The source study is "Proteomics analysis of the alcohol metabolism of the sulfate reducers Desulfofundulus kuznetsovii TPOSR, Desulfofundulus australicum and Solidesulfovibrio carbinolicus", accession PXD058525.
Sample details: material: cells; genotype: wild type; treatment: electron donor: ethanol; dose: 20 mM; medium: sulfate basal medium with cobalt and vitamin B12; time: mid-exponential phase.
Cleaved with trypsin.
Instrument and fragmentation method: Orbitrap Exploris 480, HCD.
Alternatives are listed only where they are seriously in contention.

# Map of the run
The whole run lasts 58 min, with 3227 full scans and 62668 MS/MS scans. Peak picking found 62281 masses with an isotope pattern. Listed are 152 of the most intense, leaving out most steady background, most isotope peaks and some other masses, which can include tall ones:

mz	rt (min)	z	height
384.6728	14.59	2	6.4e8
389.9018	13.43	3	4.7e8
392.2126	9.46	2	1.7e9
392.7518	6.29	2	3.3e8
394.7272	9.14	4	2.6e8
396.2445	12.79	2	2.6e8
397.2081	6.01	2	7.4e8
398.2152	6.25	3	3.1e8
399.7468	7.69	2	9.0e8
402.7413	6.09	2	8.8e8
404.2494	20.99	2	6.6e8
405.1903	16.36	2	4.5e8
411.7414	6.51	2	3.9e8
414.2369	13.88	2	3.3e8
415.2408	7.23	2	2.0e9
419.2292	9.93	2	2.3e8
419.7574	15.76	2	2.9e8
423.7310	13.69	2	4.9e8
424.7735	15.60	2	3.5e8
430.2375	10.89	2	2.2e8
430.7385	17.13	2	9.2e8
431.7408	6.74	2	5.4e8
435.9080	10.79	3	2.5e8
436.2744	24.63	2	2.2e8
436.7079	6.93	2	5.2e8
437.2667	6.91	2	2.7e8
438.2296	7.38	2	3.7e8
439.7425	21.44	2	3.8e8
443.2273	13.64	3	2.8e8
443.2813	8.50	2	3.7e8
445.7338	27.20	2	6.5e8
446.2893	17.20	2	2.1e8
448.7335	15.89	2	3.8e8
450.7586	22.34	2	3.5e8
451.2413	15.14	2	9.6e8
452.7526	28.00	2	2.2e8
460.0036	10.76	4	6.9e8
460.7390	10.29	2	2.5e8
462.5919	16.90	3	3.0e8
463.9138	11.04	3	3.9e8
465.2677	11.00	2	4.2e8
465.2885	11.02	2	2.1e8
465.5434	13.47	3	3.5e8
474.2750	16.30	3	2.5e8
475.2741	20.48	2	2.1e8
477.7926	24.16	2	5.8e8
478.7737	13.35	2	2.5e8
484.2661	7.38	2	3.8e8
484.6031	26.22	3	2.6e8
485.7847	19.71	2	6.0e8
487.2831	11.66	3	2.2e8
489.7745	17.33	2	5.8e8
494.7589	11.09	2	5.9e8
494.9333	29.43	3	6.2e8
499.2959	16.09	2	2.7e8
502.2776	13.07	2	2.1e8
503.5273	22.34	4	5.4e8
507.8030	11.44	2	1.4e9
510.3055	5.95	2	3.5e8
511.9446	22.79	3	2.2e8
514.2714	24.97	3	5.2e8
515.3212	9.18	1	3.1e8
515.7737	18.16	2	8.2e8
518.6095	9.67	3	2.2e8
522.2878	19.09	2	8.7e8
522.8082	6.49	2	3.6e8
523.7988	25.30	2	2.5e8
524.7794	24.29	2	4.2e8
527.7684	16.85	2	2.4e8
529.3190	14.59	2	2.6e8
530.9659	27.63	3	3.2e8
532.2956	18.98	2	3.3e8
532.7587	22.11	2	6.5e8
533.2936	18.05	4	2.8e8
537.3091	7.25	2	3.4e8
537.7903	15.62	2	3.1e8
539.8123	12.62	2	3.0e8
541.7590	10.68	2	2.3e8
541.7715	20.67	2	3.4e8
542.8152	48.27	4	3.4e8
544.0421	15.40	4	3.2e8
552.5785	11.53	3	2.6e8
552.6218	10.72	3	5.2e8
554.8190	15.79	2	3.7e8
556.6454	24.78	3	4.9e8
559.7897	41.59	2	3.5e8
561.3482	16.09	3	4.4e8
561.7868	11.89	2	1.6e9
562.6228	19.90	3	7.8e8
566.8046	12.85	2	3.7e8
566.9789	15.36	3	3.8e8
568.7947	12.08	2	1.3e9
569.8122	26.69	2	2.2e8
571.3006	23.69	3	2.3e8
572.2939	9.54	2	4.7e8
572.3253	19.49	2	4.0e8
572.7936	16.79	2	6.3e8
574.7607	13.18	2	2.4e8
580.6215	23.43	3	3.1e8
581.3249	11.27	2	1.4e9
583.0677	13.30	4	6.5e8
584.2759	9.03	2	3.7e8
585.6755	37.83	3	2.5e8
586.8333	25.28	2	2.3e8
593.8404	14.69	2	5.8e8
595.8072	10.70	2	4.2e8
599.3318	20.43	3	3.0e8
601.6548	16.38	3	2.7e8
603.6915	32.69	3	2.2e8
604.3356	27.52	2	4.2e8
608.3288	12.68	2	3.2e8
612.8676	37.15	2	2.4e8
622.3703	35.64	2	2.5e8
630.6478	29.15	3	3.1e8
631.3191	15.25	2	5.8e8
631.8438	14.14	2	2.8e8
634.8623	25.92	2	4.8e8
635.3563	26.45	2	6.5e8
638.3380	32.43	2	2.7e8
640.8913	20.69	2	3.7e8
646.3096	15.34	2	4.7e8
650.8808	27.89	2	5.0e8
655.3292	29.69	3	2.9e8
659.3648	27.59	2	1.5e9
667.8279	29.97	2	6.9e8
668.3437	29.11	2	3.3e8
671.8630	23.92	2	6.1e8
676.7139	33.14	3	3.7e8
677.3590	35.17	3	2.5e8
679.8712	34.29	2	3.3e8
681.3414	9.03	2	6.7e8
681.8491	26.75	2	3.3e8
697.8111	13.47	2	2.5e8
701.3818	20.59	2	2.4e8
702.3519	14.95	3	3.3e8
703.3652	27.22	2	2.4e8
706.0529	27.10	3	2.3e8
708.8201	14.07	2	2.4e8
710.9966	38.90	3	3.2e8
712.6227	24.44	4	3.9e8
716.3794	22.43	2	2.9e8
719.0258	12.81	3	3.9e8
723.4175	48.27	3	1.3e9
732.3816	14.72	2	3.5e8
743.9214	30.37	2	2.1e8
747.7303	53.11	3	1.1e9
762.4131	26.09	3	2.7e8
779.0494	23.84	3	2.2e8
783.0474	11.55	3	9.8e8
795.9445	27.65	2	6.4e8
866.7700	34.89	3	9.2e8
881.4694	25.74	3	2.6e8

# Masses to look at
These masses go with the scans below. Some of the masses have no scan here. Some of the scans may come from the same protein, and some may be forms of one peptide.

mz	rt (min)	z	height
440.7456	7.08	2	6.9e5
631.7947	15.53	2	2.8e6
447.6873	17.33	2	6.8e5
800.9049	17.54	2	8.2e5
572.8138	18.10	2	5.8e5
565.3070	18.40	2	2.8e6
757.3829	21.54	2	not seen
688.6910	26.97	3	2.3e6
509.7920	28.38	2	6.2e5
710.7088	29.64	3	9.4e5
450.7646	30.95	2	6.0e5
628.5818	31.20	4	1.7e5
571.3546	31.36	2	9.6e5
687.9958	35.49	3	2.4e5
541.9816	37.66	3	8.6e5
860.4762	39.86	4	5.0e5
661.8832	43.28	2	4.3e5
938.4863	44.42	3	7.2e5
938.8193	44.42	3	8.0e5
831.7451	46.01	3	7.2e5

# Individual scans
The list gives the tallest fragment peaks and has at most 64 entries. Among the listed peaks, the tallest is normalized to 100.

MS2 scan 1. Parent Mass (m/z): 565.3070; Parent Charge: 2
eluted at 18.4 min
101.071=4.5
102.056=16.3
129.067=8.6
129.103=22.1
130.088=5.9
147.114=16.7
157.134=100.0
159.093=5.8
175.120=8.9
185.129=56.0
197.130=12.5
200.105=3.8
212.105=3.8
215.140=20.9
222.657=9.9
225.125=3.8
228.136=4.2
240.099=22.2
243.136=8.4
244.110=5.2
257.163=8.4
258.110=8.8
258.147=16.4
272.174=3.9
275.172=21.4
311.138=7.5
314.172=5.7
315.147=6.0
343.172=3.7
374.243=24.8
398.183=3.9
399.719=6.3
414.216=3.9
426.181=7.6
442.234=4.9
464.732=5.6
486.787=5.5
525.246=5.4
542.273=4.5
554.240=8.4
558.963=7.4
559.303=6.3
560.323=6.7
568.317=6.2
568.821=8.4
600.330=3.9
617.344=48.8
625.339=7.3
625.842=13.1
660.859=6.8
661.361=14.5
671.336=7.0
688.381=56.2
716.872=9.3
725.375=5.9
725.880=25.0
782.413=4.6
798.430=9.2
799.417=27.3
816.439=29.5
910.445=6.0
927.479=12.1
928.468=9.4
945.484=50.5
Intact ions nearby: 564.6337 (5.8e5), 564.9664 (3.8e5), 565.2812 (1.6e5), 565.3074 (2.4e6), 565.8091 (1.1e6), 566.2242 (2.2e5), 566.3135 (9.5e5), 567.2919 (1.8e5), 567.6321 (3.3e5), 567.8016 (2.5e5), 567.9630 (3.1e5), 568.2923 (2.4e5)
Suggested sequence: ALEQAGWVQK
Est. probability: 0.99
Other contenders: n/a
Protein: Sigma-54-dependent Fis family transcriptional regulator (C3Y92_09430, A0A4P6HJX1, Solidesulfovibrio carbinolicus)
What each peak is:
| m/z | ion |
|---|---|
| 147.114 | y1+ |
| 275.172 | y2+ |
| 374.243 | y3+ |
| 560.323 | y4+ |
| 617.344 | y5+ |
| 688.381 | y6+ |
| 816.439 | y7+ |
| 945.484 | y8+ |
| 185.129 | b2+ |
| 314.172 | b3+ |
| 442.234 | b4+ |
| 129.103 | y1-H2O+ |
| 130.088 | y1-NH3+ |
| 257.163 | y2-H2O+ |
| 258.147 | y2-NH3+ |
| 799.417 | y7-NH3+ |
| 927.479 | y8-H2O+ |
| 464.732 | y8-NH3++ |
| 157.134 | a2+ |
| 129.067 | internal AG |
| 200.105 | internal QA |
| 215.140 | internal LE-CO |
| 225.125 | internal LE-H2O |
| 228.136 | internal VQ |
| 240.099 | internal EQ-H2O |
| 243.136 | internal LE |
| 244.110 | internal GW |
| 258.110 | internal EQ |
| 315.147 | internal AGW |
| 414.216 | internal WVQ |
| 101.071 | Q immonium |
| 102.056 | E immonium |
| 159.093 | W immonium |

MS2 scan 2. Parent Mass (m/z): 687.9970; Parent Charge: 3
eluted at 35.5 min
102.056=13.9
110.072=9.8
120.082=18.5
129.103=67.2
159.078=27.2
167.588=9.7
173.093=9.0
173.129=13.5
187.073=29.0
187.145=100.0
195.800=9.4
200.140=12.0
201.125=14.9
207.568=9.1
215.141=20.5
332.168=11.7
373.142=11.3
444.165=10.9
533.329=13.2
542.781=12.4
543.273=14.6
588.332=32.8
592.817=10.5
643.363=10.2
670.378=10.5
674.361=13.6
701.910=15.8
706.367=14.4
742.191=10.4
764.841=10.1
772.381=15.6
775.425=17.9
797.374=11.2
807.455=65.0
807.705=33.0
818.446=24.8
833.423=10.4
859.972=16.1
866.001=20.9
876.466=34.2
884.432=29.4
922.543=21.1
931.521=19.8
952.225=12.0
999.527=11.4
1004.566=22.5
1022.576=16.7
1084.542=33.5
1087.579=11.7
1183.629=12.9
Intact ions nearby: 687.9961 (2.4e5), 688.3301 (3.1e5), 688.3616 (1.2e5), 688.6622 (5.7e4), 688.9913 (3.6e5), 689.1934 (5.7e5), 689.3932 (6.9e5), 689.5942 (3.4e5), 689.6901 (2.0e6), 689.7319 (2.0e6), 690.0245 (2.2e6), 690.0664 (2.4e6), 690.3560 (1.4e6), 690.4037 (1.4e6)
Suggested sequence: DAEGFMDLVSLSGHETTPR
Est. probability: 0.90
Other contenders: n/a
Protein: Glycosyltransferase family 9 protein (C3Y92_11815, A0A4P6I226, Solidesulfovibrio carbinolicus)
What each peak is:
| m/z | ion |
|---|---|
| 884.432 | y8+ |
| 1084.542 | y10+ |
| 542.781 | y10++ |
| 1183.629 | y11+ |
| 706.367 | y13++ |
| 187.073 | b2+ |
| 373.142 | b4+ |
| 159.078 | a2+ |
| 102.056 | E immonium |
| 110.072 | H immonium |
| 120.082 | F immonium |

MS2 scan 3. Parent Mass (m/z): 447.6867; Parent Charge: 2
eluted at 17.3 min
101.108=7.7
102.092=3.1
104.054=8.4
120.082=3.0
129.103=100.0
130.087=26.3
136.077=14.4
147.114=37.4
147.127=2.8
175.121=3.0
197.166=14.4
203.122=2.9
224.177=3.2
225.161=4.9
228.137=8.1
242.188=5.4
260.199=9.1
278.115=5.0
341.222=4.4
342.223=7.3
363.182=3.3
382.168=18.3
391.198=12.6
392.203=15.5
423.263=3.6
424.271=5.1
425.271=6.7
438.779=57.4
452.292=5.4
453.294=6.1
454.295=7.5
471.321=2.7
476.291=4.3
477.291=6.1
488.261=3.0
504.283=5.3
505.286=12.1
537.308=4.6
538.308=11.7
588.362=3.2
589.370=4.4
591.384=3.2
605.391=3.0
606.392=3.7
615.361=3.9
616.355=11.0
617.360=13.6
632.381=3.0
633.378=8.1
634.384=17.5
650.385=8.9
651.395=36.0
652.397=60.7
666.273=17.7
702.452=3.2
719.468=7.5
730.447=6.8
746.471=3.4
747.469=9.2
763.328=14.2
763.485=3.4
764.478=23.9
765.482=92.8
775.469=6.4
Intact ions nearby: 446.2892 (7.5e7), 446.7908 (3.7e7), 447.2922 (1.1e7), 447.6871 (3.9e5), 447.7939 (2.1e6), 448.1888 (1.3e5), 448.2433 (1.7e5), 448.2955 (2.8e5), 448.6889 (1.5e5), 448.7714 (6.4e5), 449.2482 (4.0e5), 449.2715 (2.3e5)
Suggested sequence: MPGMDGMR
Est. probability: 0.90
Other contenders: n/a
Protein: Sigma-54-dependent Fis family transcriptional regulator (C3Y92_09430, A0A4P6HJX1, Solidesulfovibrio carbinolicus)
What each peak is:
| m/z | ion |
|---|---|
| 175.121 | y1+ |
| 363.182 | y3+ |
| 666.273 | y6+ |
| 763.328 | y7+ |
| 382.168 | y7++ |
| 104.054 | M immonium |

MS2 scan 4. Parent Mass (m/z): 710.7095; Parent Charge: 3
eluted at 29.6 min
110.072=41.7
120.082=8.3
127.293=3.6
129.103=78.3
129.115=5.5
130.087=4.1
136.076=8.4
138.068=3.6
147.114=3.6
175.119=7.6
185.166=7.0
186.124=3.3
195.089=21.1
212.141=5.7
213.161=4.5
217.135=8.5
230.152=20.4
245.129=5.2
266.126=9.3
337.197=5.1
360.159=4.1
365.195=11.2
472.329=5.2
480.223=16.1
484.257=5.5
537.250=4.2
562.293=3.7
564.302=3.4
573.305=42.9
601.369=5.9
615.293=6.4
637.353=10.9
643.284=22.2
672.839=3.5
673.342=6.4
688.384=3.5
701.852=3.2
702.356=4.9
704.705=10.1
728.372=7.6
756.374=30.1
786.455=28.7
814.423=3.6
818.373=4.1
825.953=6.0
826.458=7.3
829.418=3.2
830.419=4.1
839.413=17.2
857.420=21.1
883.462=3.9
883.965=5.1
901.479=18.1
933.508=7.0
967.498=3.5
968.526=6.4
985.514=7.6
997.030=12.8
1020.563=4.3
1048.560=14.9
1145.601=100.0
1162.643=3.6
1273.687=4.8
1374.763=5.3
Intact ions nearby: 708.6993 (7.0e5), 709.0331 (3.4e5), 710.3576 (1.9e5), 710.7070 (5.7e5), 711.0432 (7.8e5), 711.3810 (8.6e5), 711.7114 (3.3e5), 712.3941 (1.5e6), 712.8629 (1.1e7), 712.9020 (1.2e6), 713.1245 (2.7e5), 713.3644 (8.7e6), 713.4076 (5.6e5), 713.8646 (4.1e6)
Suggested sequence: HGAVDYLTKPFDGQELLAR
Est. probability: 0.99
Other contenders: n/a
Protein: Sigma-54-dependent Fis family transcriptional regulator (C3Y92_09430, A0A4P6HJX1, Solidesulfovibrio carbinolicus)
What each peak is:
| m/z | ion |
|---|---|
| 175.119 | y1+ |
| 472.329 | y4+ |
| 601.369 | y5+ |
| 786.455 | y7+ |
| 901.479 | y8+ |
| 1048.560 | y9+ |
| 1145.601 | y10+ |
| 573.305 | y10++ |
| 1273.687 | y11+ |
| 637.353 | y11++ |
| 1374.763 | y12+ |
| 825.953 | y14++ |
| 883.462 | y15++ |
| 968.526 | y17++ |
| 997.030 | y18++ |
| 195.089 | b2+ |
| 266.126 | b3+ |
| 365.195 | b4+ |
| 480.223 | b5+ |
| 643.284 | b6+ |
| 756.374 | b7+ |
| 857.420 | b8+ |
| 985.514 | b9+ |
| 672.839 | b12++ |
| 564.302 | y10-H2O++ |
| 839.413 | b8-H2O+ |
| 967.498 | b9-H2O+ |
| 484.257 | b9-H2O++ |
| 337.197 | a4+ |
| 615.293 | a6+ |
| 728.372 | a7+ |
| 704.705 | prec-H2O+++ |
| 212.141 | internal TK-H2O |
| 217.135 | internal PF-CO |
| 230.152 | internal TK |
| 245.129 | internal PF |
| 360.159 | internal PFD |
| 110.072 | H immonium |
| 120.082 | F immonium |
| 129.115 | R immonium |
| 136.076 | Y immonium |
| 826.458 | y14++ isotope |
| 883.965 | y15++ isotope |

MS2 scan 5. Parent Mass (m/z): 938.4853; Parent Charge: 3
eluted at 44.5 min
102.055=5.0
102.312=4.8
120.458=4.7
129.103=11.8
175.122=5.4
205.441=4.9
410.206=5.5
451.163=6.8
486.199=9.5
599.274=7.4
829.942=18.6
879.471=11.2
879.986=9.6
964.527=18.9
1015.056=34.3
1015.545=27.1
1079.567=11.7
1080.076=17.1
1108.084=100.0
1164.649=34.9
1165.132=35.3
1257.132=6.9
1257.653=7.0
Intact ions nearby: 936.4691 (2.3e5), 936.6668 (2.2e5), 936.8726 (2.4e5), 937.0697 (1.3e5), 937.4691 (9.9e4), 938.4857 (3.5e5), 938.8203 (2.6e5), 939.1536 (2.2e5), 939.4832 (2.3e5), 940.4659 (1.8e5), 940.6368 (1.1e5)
Suggested sequence: AGDGGQLGETGLVGQSQAMRDLAALIER
Est. probability: 0.90
Other contenders: n/a
Protein: Sigma-54-dependent Fis family transcriptional regulator (C3Y92_09430, A0A4P6HJX1, Solidesulfovibrio carbinolicus)
What each peak is:
| m/z | ion |
|---|---|
| 175.122 | y1+ |
| 829.942 | y15++ |
| 879.471 | y16++ |
| 964.527 | y18++ |
| 1015.056 | y19++ |
| 1079.567 | y20++ |
| 1108.084 | y21++ |
| 486.199 | b6+ |
| 599.274 | b7+ |
| 102.055 | E immonium |
| 1080.076 | y20++ isotope |

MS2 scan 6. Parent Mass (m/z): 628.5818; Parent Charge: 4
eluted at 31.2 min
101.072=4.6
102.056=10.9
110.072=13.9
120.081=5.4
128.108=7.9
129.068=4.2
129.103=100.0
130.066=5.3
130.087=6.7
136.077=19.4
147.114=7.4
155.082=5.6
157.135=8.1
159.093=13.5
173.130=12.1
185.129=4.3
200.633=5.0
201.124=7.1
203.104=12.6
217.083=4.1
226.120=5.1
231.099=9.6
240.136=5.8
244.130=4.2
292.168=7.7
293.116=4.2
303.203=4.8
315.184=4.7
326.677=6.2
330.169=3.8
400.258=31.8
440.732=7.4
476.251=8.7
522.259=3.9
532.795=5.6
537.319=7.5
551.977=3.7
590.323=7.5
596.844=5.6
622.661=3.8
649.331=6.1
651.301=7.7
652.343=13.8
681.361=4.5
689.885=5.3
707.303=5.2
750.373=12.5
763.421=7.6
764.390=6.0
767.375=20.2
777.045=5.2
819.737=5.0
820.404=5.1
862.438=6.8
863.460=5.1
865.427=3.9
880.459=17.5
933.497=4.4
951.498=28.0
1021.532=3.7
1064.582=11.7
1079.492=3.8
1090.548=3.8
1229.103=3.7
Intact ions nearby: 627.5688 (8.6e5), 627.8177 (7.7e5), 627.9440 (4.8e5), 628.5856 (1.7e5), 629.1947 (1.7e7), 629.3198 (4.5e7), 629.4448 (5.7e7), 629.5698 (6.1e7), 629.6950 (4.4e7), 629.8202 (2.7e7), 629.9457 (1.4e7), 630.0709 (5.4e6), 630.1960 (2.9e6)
Suggested sequence: unassigned

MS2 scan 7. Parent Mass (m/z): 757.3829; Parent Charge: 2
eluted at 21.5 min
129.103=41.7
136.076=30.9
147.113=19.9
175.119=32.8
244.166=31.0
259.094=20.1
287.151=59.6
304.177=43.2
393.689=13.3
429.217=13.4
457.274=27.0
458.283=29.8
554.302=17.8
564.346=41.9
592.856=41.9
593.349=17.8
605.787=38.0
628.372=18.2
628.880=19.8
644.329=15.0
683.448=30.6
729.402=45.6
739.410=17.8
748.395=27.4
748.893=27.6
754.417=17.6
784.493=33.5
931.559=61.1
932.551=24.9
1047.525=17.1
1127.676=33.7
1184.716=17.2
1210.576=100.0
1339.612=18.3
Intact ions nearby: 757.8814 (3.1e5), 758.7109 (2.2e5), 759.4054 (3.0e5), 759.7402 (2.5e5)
Suggested sequence: FRPPESVAYYER
Est. probability: 0.65
Other contenders: n/a
Protein: Glycosyl transferase family 2 (C3Y92_11840, A0A4P6HL03, Solidesulfovibrio carbinolicus), if the peptide is right
What each peak is:
| m/z | ion |
|---|---|
| 175.119 | y1+ |
| 304.177 | b2+ |
| 1047.525 | b9+ |
| 1210.576 | b10+ |
| 605.787 | b10++ |
| 1339.612 | b11+ |
| 287.151 | b2-NH3+ |
| 136.076 | Y immonium |

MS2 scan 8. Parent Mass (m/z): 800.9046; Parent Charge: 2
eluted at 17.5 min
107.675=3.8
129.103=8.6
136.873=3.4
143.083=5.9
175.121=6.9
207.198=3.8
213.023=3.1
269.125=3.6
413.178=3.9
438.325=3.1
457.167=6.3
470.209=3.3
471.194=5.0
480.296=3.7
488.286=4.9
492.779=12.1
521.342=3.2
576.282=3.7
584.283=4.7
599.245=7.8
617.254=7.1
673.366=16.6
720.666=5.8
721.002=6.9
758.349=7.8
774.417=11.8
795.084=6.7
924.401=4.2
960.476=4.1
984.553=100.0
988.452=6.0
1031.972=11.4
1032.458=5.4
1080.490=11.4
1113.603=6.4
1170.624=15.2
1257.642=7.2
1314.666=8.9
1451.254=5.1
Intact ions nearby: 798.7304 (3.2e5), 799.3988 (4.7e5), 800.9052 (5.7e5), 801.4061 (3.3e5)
Suggested sequence: AAGSGSGEPLTGQALER
Est. probability: 0.99
Other contenders: n/a
Protein: Replicative DNA helicase (C3Y92_12510, A0A4V0YQZ3, Solidesulfovibrio carbinolicus)
What each peak is:
| m/z | ion |
|---|---|
| 175.121 | y1+ |
| 488.286 | y4+ |
| 673.366 | y6+ |
| 774.417 | y7+ |
| 984.553 | y9+ |
| 492.779 | y9++ |
| 1113.603 | y10+ |
| 1170.624 | y11+ |
| 1257.642 | y12+ |
| 1314.666 | y13+ |
| 143.083 | b2+ |
| 617.254 | b8+ |
| 269.125 | b4-H2O+ |
| 413.178 | b6-H2O+ |
| 470.209 | b7-H2O+ |
| 599.245 | b8-H2O+ |

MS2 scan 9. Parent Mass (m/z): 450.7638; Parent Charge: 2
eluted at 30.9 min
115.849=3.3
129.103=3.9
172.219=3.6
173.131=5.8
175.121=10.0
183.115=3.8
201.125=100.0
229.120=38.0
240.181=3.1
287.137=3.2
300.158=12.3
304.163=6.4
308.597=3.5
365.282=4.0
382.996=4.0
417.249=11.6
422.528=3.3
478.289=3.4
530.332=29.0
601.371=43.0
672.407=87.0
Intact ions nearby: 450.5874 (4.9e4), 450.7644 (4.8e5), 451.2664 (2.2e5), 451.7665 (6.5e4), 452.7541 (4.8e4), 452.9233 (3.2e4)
Suggested sequence: DLAALIER
Est. probability: 0.99
Other contenders: n/a
Protein: Sigma-54-dependent Fis family transcriptional regulator (C3Y92_09430, A0A4P6HJX1, Solidesulfovibrio carbinolicus)
What each peak is:
| m/z | ion |
|---|---|
| 175.121 | y1+ |
| 304.163 | y2+ |
| 417.249 | y3+ |
| 530.332 | y4+ |
| 601.371 | y5+ |
| 672.407 | y6+ |
| 229.120 | b2+ |
| 300.158 | b3+ |
| 287.137 | y2-NH3+ |
| 201.125 | a2+ |

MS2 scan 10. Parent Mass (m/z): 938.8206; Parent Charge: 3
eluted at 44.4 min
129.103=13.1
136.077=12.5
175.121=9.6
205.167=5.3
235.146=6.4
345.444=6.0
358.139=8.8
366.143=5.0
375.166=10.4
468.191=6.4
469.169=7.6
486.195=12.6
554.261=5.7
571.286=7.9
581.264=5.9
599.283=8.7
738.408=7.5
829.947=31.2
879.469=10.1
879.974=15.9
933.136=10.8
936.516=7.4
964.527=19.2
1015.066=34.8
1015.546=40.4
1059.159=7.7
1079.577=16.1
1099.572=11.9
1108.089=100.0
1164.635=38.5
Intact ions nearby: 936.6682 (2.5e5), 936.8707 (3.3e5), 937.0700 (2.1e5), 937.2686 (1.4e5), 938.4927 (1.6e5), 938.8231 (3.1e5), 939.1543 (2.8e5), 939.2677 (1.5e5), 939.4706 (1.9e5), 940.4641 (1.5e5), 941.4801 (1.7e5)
Suggested sequence: AGDGGQLGETGLVGQSQAMRDLAALIER as its M+1 isotope
Est. probability: 0.90
Other contenders: n/a
Protein: Sigma-54-dependent Fis family transcriptional regulator (C3Y92_09430, A0A4P6HJX1, Solidesulfovibrio carbinolicus)
What each peak is:
| m/z | ion |
|---|---|
| 175.121 | y1+ |
| 829.947 | y15++ |
| 879.469 | y16++ |
| 964.527 | y18++ |
| 1015.066 | y19++ |
| 1079.577 | y20++ |
| 1108.089 | y21++ |
| 1164.635 | y22++ |
| 358.139 | b5+ |
| 486.195 | b6+ |
| 599.283 | b7+ |
| 1099.572 | y21-NH3++ |
| 468.191 | b6-H2O+ |
| 469.169 | b6-NH3+ |
| 581.264 | b7-H2O+ |
| 571.286 | a7+ |
| 879.974 | y16++ isotope |

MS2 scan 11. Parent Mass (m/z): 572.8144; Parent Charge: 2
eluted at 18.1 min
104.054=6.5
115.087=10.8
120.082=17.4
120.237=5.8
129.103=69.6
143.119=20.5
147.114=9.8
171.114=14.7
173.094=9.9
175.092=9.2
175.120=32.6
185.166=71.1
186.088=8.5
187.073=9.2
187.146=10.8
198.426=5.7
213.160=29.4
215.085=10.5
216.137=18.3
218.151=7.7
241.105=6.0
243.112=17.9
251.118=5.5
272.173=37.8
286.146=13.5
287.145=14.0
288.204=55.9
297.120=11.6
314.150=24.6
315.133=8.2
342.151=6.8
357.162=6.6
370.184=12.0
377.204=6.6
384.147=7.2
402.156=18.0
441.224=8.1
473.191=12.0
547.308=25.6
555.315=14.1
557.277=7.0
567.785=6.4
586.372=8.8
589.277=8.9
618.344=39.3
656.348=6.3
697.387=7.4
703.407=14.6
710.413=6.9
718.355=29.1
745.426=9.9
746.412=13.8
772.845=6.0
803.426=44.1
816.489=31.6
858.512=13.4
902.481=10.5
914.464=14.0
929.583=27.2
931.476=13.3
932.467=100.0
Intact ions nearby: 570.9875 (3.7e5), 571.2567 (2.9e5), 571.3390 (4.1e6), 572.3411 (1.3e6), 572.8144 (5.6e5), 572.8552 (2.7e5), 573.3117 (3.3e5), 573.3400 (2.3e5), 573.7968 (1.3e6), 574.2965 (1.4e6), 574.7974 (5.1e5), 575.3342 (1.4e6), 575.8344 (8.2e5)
Suggested sequence: LVEGQAGLAMR
Est. probability: 0.95
Other contenders: n/a
Protein: Glycosyltransferase family 9 protein (C3Y92_11815, A0A4P6I226, Solidesulfovibrio carbinolicus)
What each peak is:
| m/z | ion |
|---|---|
| 175.120 | y1+ |
| 547.308 | y5+ |
| 618.344 | y6+ |
| 803.426 | y8+ |
| 932.467 | y9+ |
| 213.160 | b2+ |
| 914.464 | y9-H2O+ |
| 185.166 | a2+ |
| 297.120 | internal EGQ-H2O |
| 314.150 | internal GQAG |
| 315.133 | internal EGQ |
| 104.054 | M immonium |

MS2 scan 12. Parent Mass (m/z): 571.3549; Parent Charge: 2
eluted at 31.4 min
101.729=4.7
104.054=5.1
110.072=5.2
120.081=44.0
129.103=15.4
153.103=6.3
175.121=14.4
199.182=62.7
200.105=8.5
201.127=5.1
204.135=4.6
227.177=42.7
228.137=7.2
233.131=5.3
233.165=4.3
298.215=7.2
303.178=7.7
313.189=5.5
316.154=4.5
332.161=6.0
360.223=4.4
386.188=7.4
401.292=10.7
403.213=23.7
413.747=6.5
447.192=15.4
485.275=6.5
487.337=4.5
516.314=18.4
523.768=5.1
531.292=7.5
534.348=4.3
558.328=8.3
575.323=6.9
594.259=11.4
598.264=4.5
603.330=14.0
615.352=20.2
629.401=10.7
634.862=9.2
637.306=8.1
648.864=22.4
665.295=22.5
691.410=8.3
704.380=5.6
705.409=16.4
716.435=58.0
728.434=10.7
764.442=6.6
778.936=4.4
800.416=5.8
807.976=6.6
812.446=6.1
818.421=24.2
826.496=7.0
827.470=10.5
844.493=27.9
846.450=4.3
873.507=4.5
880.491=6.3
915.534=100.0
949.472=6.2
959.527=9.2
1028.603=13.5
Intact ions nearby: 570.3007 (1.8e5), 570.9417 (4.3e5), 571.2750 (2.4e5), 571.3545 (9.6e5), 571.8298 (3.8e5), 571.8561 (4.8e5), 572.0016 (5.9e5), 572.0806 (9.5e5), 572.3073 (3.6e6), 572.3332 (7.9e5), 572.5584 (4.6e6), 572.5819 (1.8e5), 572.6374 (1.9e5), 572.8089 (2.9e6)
Suggested sequence: LLAQSIDLLR
Est. probability: 0.99
Other contenders: n/a
Protein: Glycosyltransferase family 9 protein (C3Y92_11815, A0A4P6I226, Solidesulfovibrio carbinolicus)
What each peak is:
| m/z | ion |
|---|---|
| 175.121 | y1+ |
| 401.292 | y3+ |
| 516.314 | y4+ |
| 629.401 | y5+ |
| 716.435 | y6+ |
| 844.493 | y7+ |
| 915.534 | y8+ |
| 1028.603 | y9+ |
| 227.177 | b2+ |
| 298.215 | b3+ |
| 826.496 | y7-H2O+ |
| 827.470 | y7-NH3+ |
| 413.747 | y7-H2O++ |
| 199.182 | a2+ |
| 200.105 | internal AQ |
| 201.127 | internal SI |
| 313.189 | internal LAQ |
| 316.154 | internal SID |
Likely also present: AGLKDPGRPIGSFIFLGPTGVGK, 4+, precursor 571.83. Ions: y2+ 204.135, b5+ 485.275, y6+ 558.328, y7+ 615.352, y8+ 728.434

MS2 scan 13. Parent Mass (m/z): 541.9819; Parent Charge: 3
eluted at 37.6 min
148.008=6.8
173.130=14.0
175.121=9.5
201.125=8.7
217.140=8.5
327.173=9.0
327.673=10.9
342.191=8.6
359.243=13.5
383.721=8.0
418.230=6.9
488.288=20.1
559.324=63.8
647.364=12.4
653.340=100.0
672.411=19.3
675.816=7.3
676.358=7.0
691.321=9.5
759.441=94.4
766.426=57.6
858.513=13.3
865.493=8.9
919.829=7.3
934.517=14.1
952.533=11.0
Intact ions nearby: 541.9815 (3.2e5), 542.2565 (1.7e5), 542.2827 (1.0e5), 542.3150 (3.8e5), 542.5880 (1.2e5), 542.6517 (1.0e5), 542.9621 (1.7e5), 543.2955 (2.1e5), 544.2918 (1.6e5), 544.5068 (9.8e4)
Suggested sequence: RNAPVDLVSLAEALR
Est. probability: 0.99
Other contenders: n/a
Protein: Replicative DNA helicase (C3Y92_12510, A0A4V0YQZ3, Solidesulfovibrio carbinolicus)
What each peak is:
| m/z | ion |
|---|---|
| 175.121 | y1+ |
| 359.243 | y3+ |
| 488.288 | y4+ |
| 559.324 | y5+ |
| 672.411 | y6+ |
| 759.441 | y7+ |
| 858.513 | y8+ |
| 342.191 | b3+ |
| 653.340 | b6+ |
| 327.173 | b6++ |
| 766.426 | b7+ |
| 383.721 | b7++ |
| 865.493 | b8+ |
| 952.533 | b9+ |
| 934.517 | b9-H2O+ |
| 173.130 | internal SL-CO |
| 201.125 | internal SL |

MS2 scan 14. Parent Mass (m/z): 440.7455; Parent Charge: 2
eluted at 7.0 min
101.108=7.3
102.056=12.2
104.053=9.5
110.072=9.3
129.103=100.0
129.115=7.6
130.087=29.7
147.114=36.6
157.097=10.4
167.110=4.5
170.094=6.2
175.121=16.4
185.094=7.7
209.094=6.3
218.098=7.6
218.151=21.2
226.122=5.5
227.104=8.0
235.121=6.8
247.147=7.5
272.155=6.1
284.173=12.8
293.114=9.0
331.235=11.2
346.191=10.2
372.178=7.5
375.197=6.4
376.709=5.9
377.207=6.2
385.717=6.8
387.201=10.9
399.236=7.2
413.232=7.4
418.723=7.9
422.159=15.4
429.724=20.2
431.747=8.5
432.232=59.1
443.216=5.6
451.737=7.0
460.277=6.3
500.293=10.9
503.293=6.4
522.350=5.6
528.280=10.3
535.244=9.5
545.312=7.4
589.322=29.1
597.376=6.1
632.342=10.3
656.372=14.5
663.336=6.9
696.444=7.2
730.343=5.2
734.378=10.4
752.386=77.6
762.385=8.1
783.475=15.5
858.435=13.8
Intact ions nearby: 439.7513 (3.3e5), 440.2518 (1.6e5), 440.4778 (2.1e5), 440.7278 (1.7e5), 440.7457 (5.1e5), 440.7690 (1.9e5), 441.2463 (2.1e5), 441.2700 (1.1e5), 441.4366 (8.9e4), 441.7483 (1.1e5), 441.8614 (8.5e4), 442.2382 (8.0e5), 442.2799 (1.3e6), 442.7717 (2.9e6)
Suggested sequence: KYEELAK
Est. probability: 0.99
Other contenders: n/a
Protein: Glycosyl transferase family 2 (C3Y92_11840, A0A4P6HL03, Solidesulfovibrio carbinolicus)
What each peak is:
| m/z | ion |
|---|---|
| 147.114 | y1+ |
| 218.151 | y2+ |
| 331.235 | y3+ |
| 460.277 | y4+ |
| 589.322 | y5+ |
| 752.386 | y6+ |
| 663.336 | b5+ |
| 734.378 | b6+ |
| 129.103 | y1-H2O+ |
| 130.087 | y1-NH3+ |
| 101.108 | a1+ |
| 432.232 | prec-NH3++ |
| 372.178 | internal EEL |
| 422.159 | internal YEE |
| 443.216 | internal EELA |
| 535.244 | internal YEEL |
| 102.056 | E immonium |

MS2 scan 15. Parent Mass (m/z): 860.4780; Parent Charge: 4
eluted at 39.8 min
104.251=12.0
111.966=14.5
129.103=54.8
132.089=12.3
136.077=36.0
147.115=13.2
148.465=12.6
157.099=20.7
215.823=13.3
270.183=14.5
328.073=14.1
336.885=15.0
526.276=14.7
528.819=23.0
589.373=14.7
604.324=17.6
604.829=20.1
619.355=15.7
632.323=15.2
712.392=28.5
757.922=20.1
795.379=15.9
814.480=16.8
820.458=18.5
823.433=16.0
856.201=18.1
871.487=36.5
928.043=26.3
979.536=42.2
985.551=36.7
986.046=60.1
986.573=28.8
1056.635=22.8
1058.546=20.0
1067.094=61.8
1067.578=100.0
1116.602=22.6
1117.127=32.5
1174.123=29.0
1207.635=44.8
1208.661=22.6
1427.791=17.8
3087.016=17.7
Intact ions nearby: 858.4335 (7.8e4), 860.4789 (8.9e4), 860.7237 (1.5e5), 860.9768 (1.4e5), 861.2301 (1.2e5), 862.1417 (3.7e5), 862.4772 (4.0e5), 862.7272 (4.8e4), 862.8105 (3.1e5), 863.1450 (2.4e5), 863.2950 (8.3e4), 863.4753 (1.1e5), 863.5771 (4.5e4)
Suggested sequence: no reliable match

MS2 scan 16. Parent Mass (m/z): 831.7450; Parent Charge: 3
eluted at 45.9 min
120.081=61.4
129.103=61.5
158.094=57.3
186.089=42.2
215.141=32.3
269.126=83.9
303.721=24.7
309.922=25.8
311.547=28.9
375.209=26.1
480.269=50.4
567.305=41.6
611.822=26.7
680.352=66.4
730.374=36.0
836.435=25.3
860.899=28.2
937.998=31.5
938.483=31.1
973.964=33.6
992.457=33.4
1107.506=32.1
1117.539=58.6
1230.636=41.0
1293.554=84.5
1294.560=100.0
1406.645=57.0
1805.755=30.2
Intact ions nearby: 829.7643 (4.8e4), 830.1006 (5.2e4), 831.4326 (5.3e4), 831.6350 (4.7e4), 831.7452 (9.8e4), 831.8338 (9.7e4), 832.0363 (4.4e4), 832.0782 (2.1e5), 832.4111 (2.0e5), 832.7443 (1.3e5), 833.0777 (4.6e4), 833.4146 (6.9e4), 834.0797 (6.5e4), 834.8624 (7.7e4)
Suggested sequence: NATLFNLVDVIGEDDFYSPAHR
Est. probability: 0.90
Other contenders: n/a
Protein: Replicative DNA helicase (C3Y92_12510, A0A4V0YQZ3, Solidesulfovibrio carbinolicus)
What each peak is:
| m/z | ion |
|---|---|
| 480.269 | y4+ |
| 567.305 | y5+ |
| 730.374 | y6+ |
| 992.457 | y8+ |
| 1107.506 | y9+ |
| 1293.554 | y11+ |
| 1406.645 | y12+ |
| 973.964 | y17++ |
| 186.089 | b2+ |
| 269.126 | b3-H2O+ |
| 158.094 | a2+ |
| 215.141 | internal TL |
| 120.081 | F immonium |
| 1294.560 | y11+ isotope |

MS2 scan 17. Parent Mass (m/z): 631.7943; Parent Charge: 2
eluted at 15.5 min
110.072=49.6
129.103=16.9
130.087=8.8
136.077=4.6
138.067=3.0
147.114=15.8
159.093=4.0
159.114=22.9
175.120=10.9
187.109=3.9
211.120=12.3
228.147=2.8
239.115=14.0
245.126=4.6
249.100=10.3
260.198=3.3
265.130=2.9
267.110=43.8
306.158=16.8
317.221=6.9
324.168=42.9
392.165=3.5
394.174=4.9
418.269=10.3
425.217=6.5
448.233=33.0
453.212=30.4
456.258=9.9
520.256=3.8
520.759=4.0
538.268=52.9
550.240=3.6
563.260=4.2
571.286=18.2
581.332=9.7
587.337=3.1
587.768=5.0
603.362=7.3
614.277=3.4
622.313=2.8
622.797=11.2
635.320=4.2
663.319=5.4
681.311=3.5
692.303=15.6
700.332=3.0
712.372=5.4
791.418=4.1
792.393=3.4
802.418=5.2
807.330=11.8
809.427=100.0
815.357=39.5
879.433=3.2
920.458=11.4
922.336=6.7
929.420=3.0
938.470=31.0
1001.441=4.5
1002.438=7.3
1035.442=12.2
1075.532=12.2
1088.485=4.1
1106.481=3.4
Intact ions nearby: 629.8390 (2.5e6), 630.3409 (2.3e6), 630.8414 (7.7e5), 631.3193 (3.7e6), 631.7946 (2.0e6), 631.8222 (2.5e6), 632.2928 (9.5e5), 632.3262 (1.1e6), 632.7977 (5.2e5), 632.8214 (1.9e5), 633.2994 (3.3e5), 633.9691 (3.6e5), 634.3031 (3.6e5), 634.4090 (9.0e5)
Suggested sequence: ARLDDEDWSR
Est. probability: 0.99
Other contenders: n/a
Protein: Replicative DNA helicase (C3Y92_12510, A0A4V0YQZ3, Solidesulfovibrio carbinolicus)
What each peak is:
| m/z | ion |
|---|---|
| 175.120 | y1+ |
| 448.233 | y3+ |
| 563.260 | y4+ |
| 692.303 | y5+ |
| 807.330 | y6+ |
| 1035.442 | y8+ |
| 228.147 | b2+ |
| 456.258 | b4+ |
| 571.286 | b5+ |
| 700.332 | b6+ |
| 815.357 | b7+ |
| 1001.441 | b8+ |
| 245.126 | y2-NH3+ |
| 587.768 | y9-NH3++ |
| 211.120 | b2-NH3+ |
| 159.093 | W immonium |
Likely also present: SVHEPMYTGLK, 2+, precursor 631.32. Ions: y1+ 147.114, b2+ 187.109, y2+ 260.198, y3+ 317.221, b3+ 324.168, y4+ 418.269, b4+ 453.212, y5+ 581.332, b6+ 681.311, y6+ 712.372, y7+ 809.427, y8+ 938.470, b9+ 1002.438, y9+ 1075.532

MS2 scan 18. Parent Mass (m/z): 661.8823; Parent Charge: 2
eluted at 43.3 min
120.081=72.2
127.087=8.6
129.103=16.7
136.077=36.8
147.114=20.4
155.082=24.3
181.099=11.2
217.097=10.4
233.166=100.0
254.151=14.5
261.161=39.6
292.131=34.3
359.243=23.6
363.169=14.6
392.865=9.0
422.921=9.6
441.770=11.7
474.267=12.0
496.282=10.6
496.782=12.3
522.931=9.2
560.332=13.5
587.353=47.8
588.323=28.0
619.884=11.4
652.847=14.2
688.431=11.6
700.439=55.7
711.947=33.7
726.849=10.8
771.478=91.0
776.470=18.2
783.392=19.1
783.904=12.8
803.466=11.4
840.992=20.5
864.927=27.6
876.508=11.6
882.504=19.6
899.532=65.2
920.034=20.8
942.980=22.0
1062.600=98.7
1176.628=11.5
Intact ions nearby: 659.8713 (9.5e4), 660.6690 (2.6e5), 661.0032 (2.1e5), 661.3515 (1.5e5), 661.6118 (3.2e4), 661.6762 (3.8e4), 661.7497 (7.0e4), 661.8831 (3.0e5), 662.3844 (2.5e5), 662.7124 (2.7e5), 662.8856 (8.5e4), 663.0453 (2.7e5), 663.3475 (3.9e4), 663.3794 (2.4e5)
Suggested sequence: FIYQAILDLAR
Est. probability: 0.99
Other contenders: n/a
Protein: Replicative DNA helicase (C3Y92_12510, A0A4V0YQZ3, Solidesulfovibrio carbinolicus)
What each peak is:
| m/z | ion |
|---|---|
| 359.243 | y3+ |
| 474.267 | y4+ |
| 587.353 | y5+ |
| 700.439 | y6+ |
| 771.478 | y7+ |
| 899.532 | y8+ |
| 1062.600 | y9+ |
| 261.161 | b2+ |
| 882.504 | y8-NH3+ |
| 233.166 | a2+ |
| 292.131 | internal YQ |
| 363.169 | internal YQA |
| 120.081 | F immonium |
| 136.077 | Y immonium |

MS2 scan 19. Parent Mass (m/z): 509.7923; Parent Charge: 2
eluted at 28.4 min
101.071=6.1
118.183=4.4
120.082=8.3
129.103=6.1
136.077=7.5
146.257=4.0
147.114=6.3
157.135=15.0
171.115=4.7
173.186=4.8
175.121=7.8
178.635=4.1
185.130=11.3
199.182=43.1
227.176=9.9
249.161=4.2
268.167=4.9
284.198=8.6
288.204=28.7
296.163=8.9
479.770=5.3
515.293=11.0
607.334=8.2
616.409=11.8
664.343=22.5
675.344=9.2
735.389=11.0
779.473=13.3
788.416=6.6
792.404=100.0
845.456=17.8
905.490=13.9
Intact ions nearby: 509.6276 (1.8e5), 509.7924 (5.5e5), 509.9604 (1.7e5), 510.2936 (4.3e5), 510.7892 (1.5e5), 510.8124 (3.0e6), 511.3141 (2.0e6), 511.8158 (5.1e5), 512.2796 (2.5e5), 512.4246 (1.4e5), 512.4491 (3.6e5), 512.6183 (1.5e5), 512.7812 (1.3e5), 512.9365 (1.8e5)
Suggested sequence: LLGAGGFDIR
Est. probability: 0.99
Other contenders: n/a
Protein: Glycosyl transferase family 2 (C3Y92_11840, A0A4P6HL03, Solidesulfovibrio carbinolicus)
What each peak is:
| m/z | ion |
|---|---|
| 175.121 | y1+ |
| 288.204 | y2+ |
| 664.343 | y6+ |
| 735.389 | y7+ |
| 792.404 | y8+ |
| 905.490 | y9+ |
| 227.176 | b2+ |
| 284.198 | b3+ |
| 199.182 | a2+ |
| 171.115 | internal LG |
| 120.082 | F immonium |

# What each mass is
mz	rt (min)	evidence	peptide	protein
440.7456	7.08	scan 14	KYEELAK	Glycosyl transferase family 2 (A0A4P6HL03)
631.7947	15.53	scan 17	ARLDDEDWSR	Replicative DNA helicase (A0A4V0YQZ3)
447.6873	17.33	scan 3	MPGMDGMR	Sigma-54-dependent Fis family transcriptional regulator (A0A4P6HJX1)
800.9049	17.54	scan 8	AAGSGSGEPLTGQALER	Replicative DNA helicase (A0A4V0YQZ3)
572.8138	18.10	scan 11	LVEGQAGLAMR	Glycosyltransferase family 9 protein (A0A4P6I226)
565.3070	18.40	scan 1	ALEQAGWVQK	Sigma-54-dependent Fis family transcriptional regulator (A0A4P6HJX1)
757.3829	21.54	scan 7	FRPPESVAYYER (uncertain)	Glycosyl transferase family 2 (A0A4P6HL03), if the peptide is right
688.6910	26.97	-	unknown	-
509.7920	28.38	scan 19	LLGAGGFDIR	Glycosyl transferase family 2 (A0A4P6HL03)
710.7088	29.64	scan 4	HGAVDYLTKPFDGQELLAR	Sigma-54-dependent Fis family transcriptional regulator (A0A4P6HJX1)
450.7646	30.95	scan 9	DLAALIER	Sigma-54-dependent Fis family transcriptional regulator (A0A4P6HJX1)
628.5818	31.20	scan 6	unknown	-
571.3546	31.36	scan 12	LLAQSIDLLR	Glycosyltransferase family 9 protein (A0A4P6I226)
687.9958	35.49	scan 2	DAEGFMDLVSLSGHETTPR	Glycosyltransferase family 9 protein (A0A4P6I226)
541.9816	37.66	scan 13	RNAPVDLVSLAEALR	Replicative DNA helicase (A0A4V0YQZ3)
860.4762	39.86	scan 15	unknown	-
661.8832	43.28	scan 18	FIYQAILDLAR	Replicative DNA helicase (A0A4V0YQZ3)
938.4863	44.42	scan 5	AGDGGQLGETGLVGQSQAMRDLAALIER	Sigma-54-dependent Fis family transcriptional regulator (A0A4P6HJX1)
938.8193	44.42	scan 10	AGDGGQLGETGLVGQSQAMRDLAALIER as its M+1 isotope	Sigma-54-dependent Fis family transcriptional regulator (A0A4P6HJX1)
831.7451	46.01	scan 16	NATLFNLVDVIGEDDFYSPAHR	Replicative DNA helicase (A0A4V0YQZ3)

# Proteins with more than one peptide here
- Scans 1, 3, 4, 5, 9 and 10: 5 peptides of Sigma-54-dependent Fis family transcriptional regulator (C3Y92_09430, A0A4P6HJX1, Solidesulfovibrio carbinolicus). These scans cover residues 63-70, 102-120, 139-166 and 420-429 of its 460 residues.
- Scans 2, 11 and 12: 3 peptides of Glycosyltransferase family 9 protein (C3Y92_11815, A0A4P6I226, Solidesulfovibrio carbinolicus). These scans cover residues 371-389 and 430-450 of its 516 residues.
- Scans 8, 13, 16, 17 and 18: 5 peptides of Replicative DNA helicase (C3Y92_12510, A0A4V0YQZ3, Solidesulfovibrio carbinolicus). These scans cover residues 13-29, 57-104 and 295-304 of its 484 residues.
- Scans 14 and 19: 2 peptides of Glycosyl transferase family 2 (C3Y92_11840, A0A4P6HL03, Solidesulfovibrio carbinolicus). These scans cover residues 449-458 and 541-547 of its 555 residues. Scan 7 may belong here too.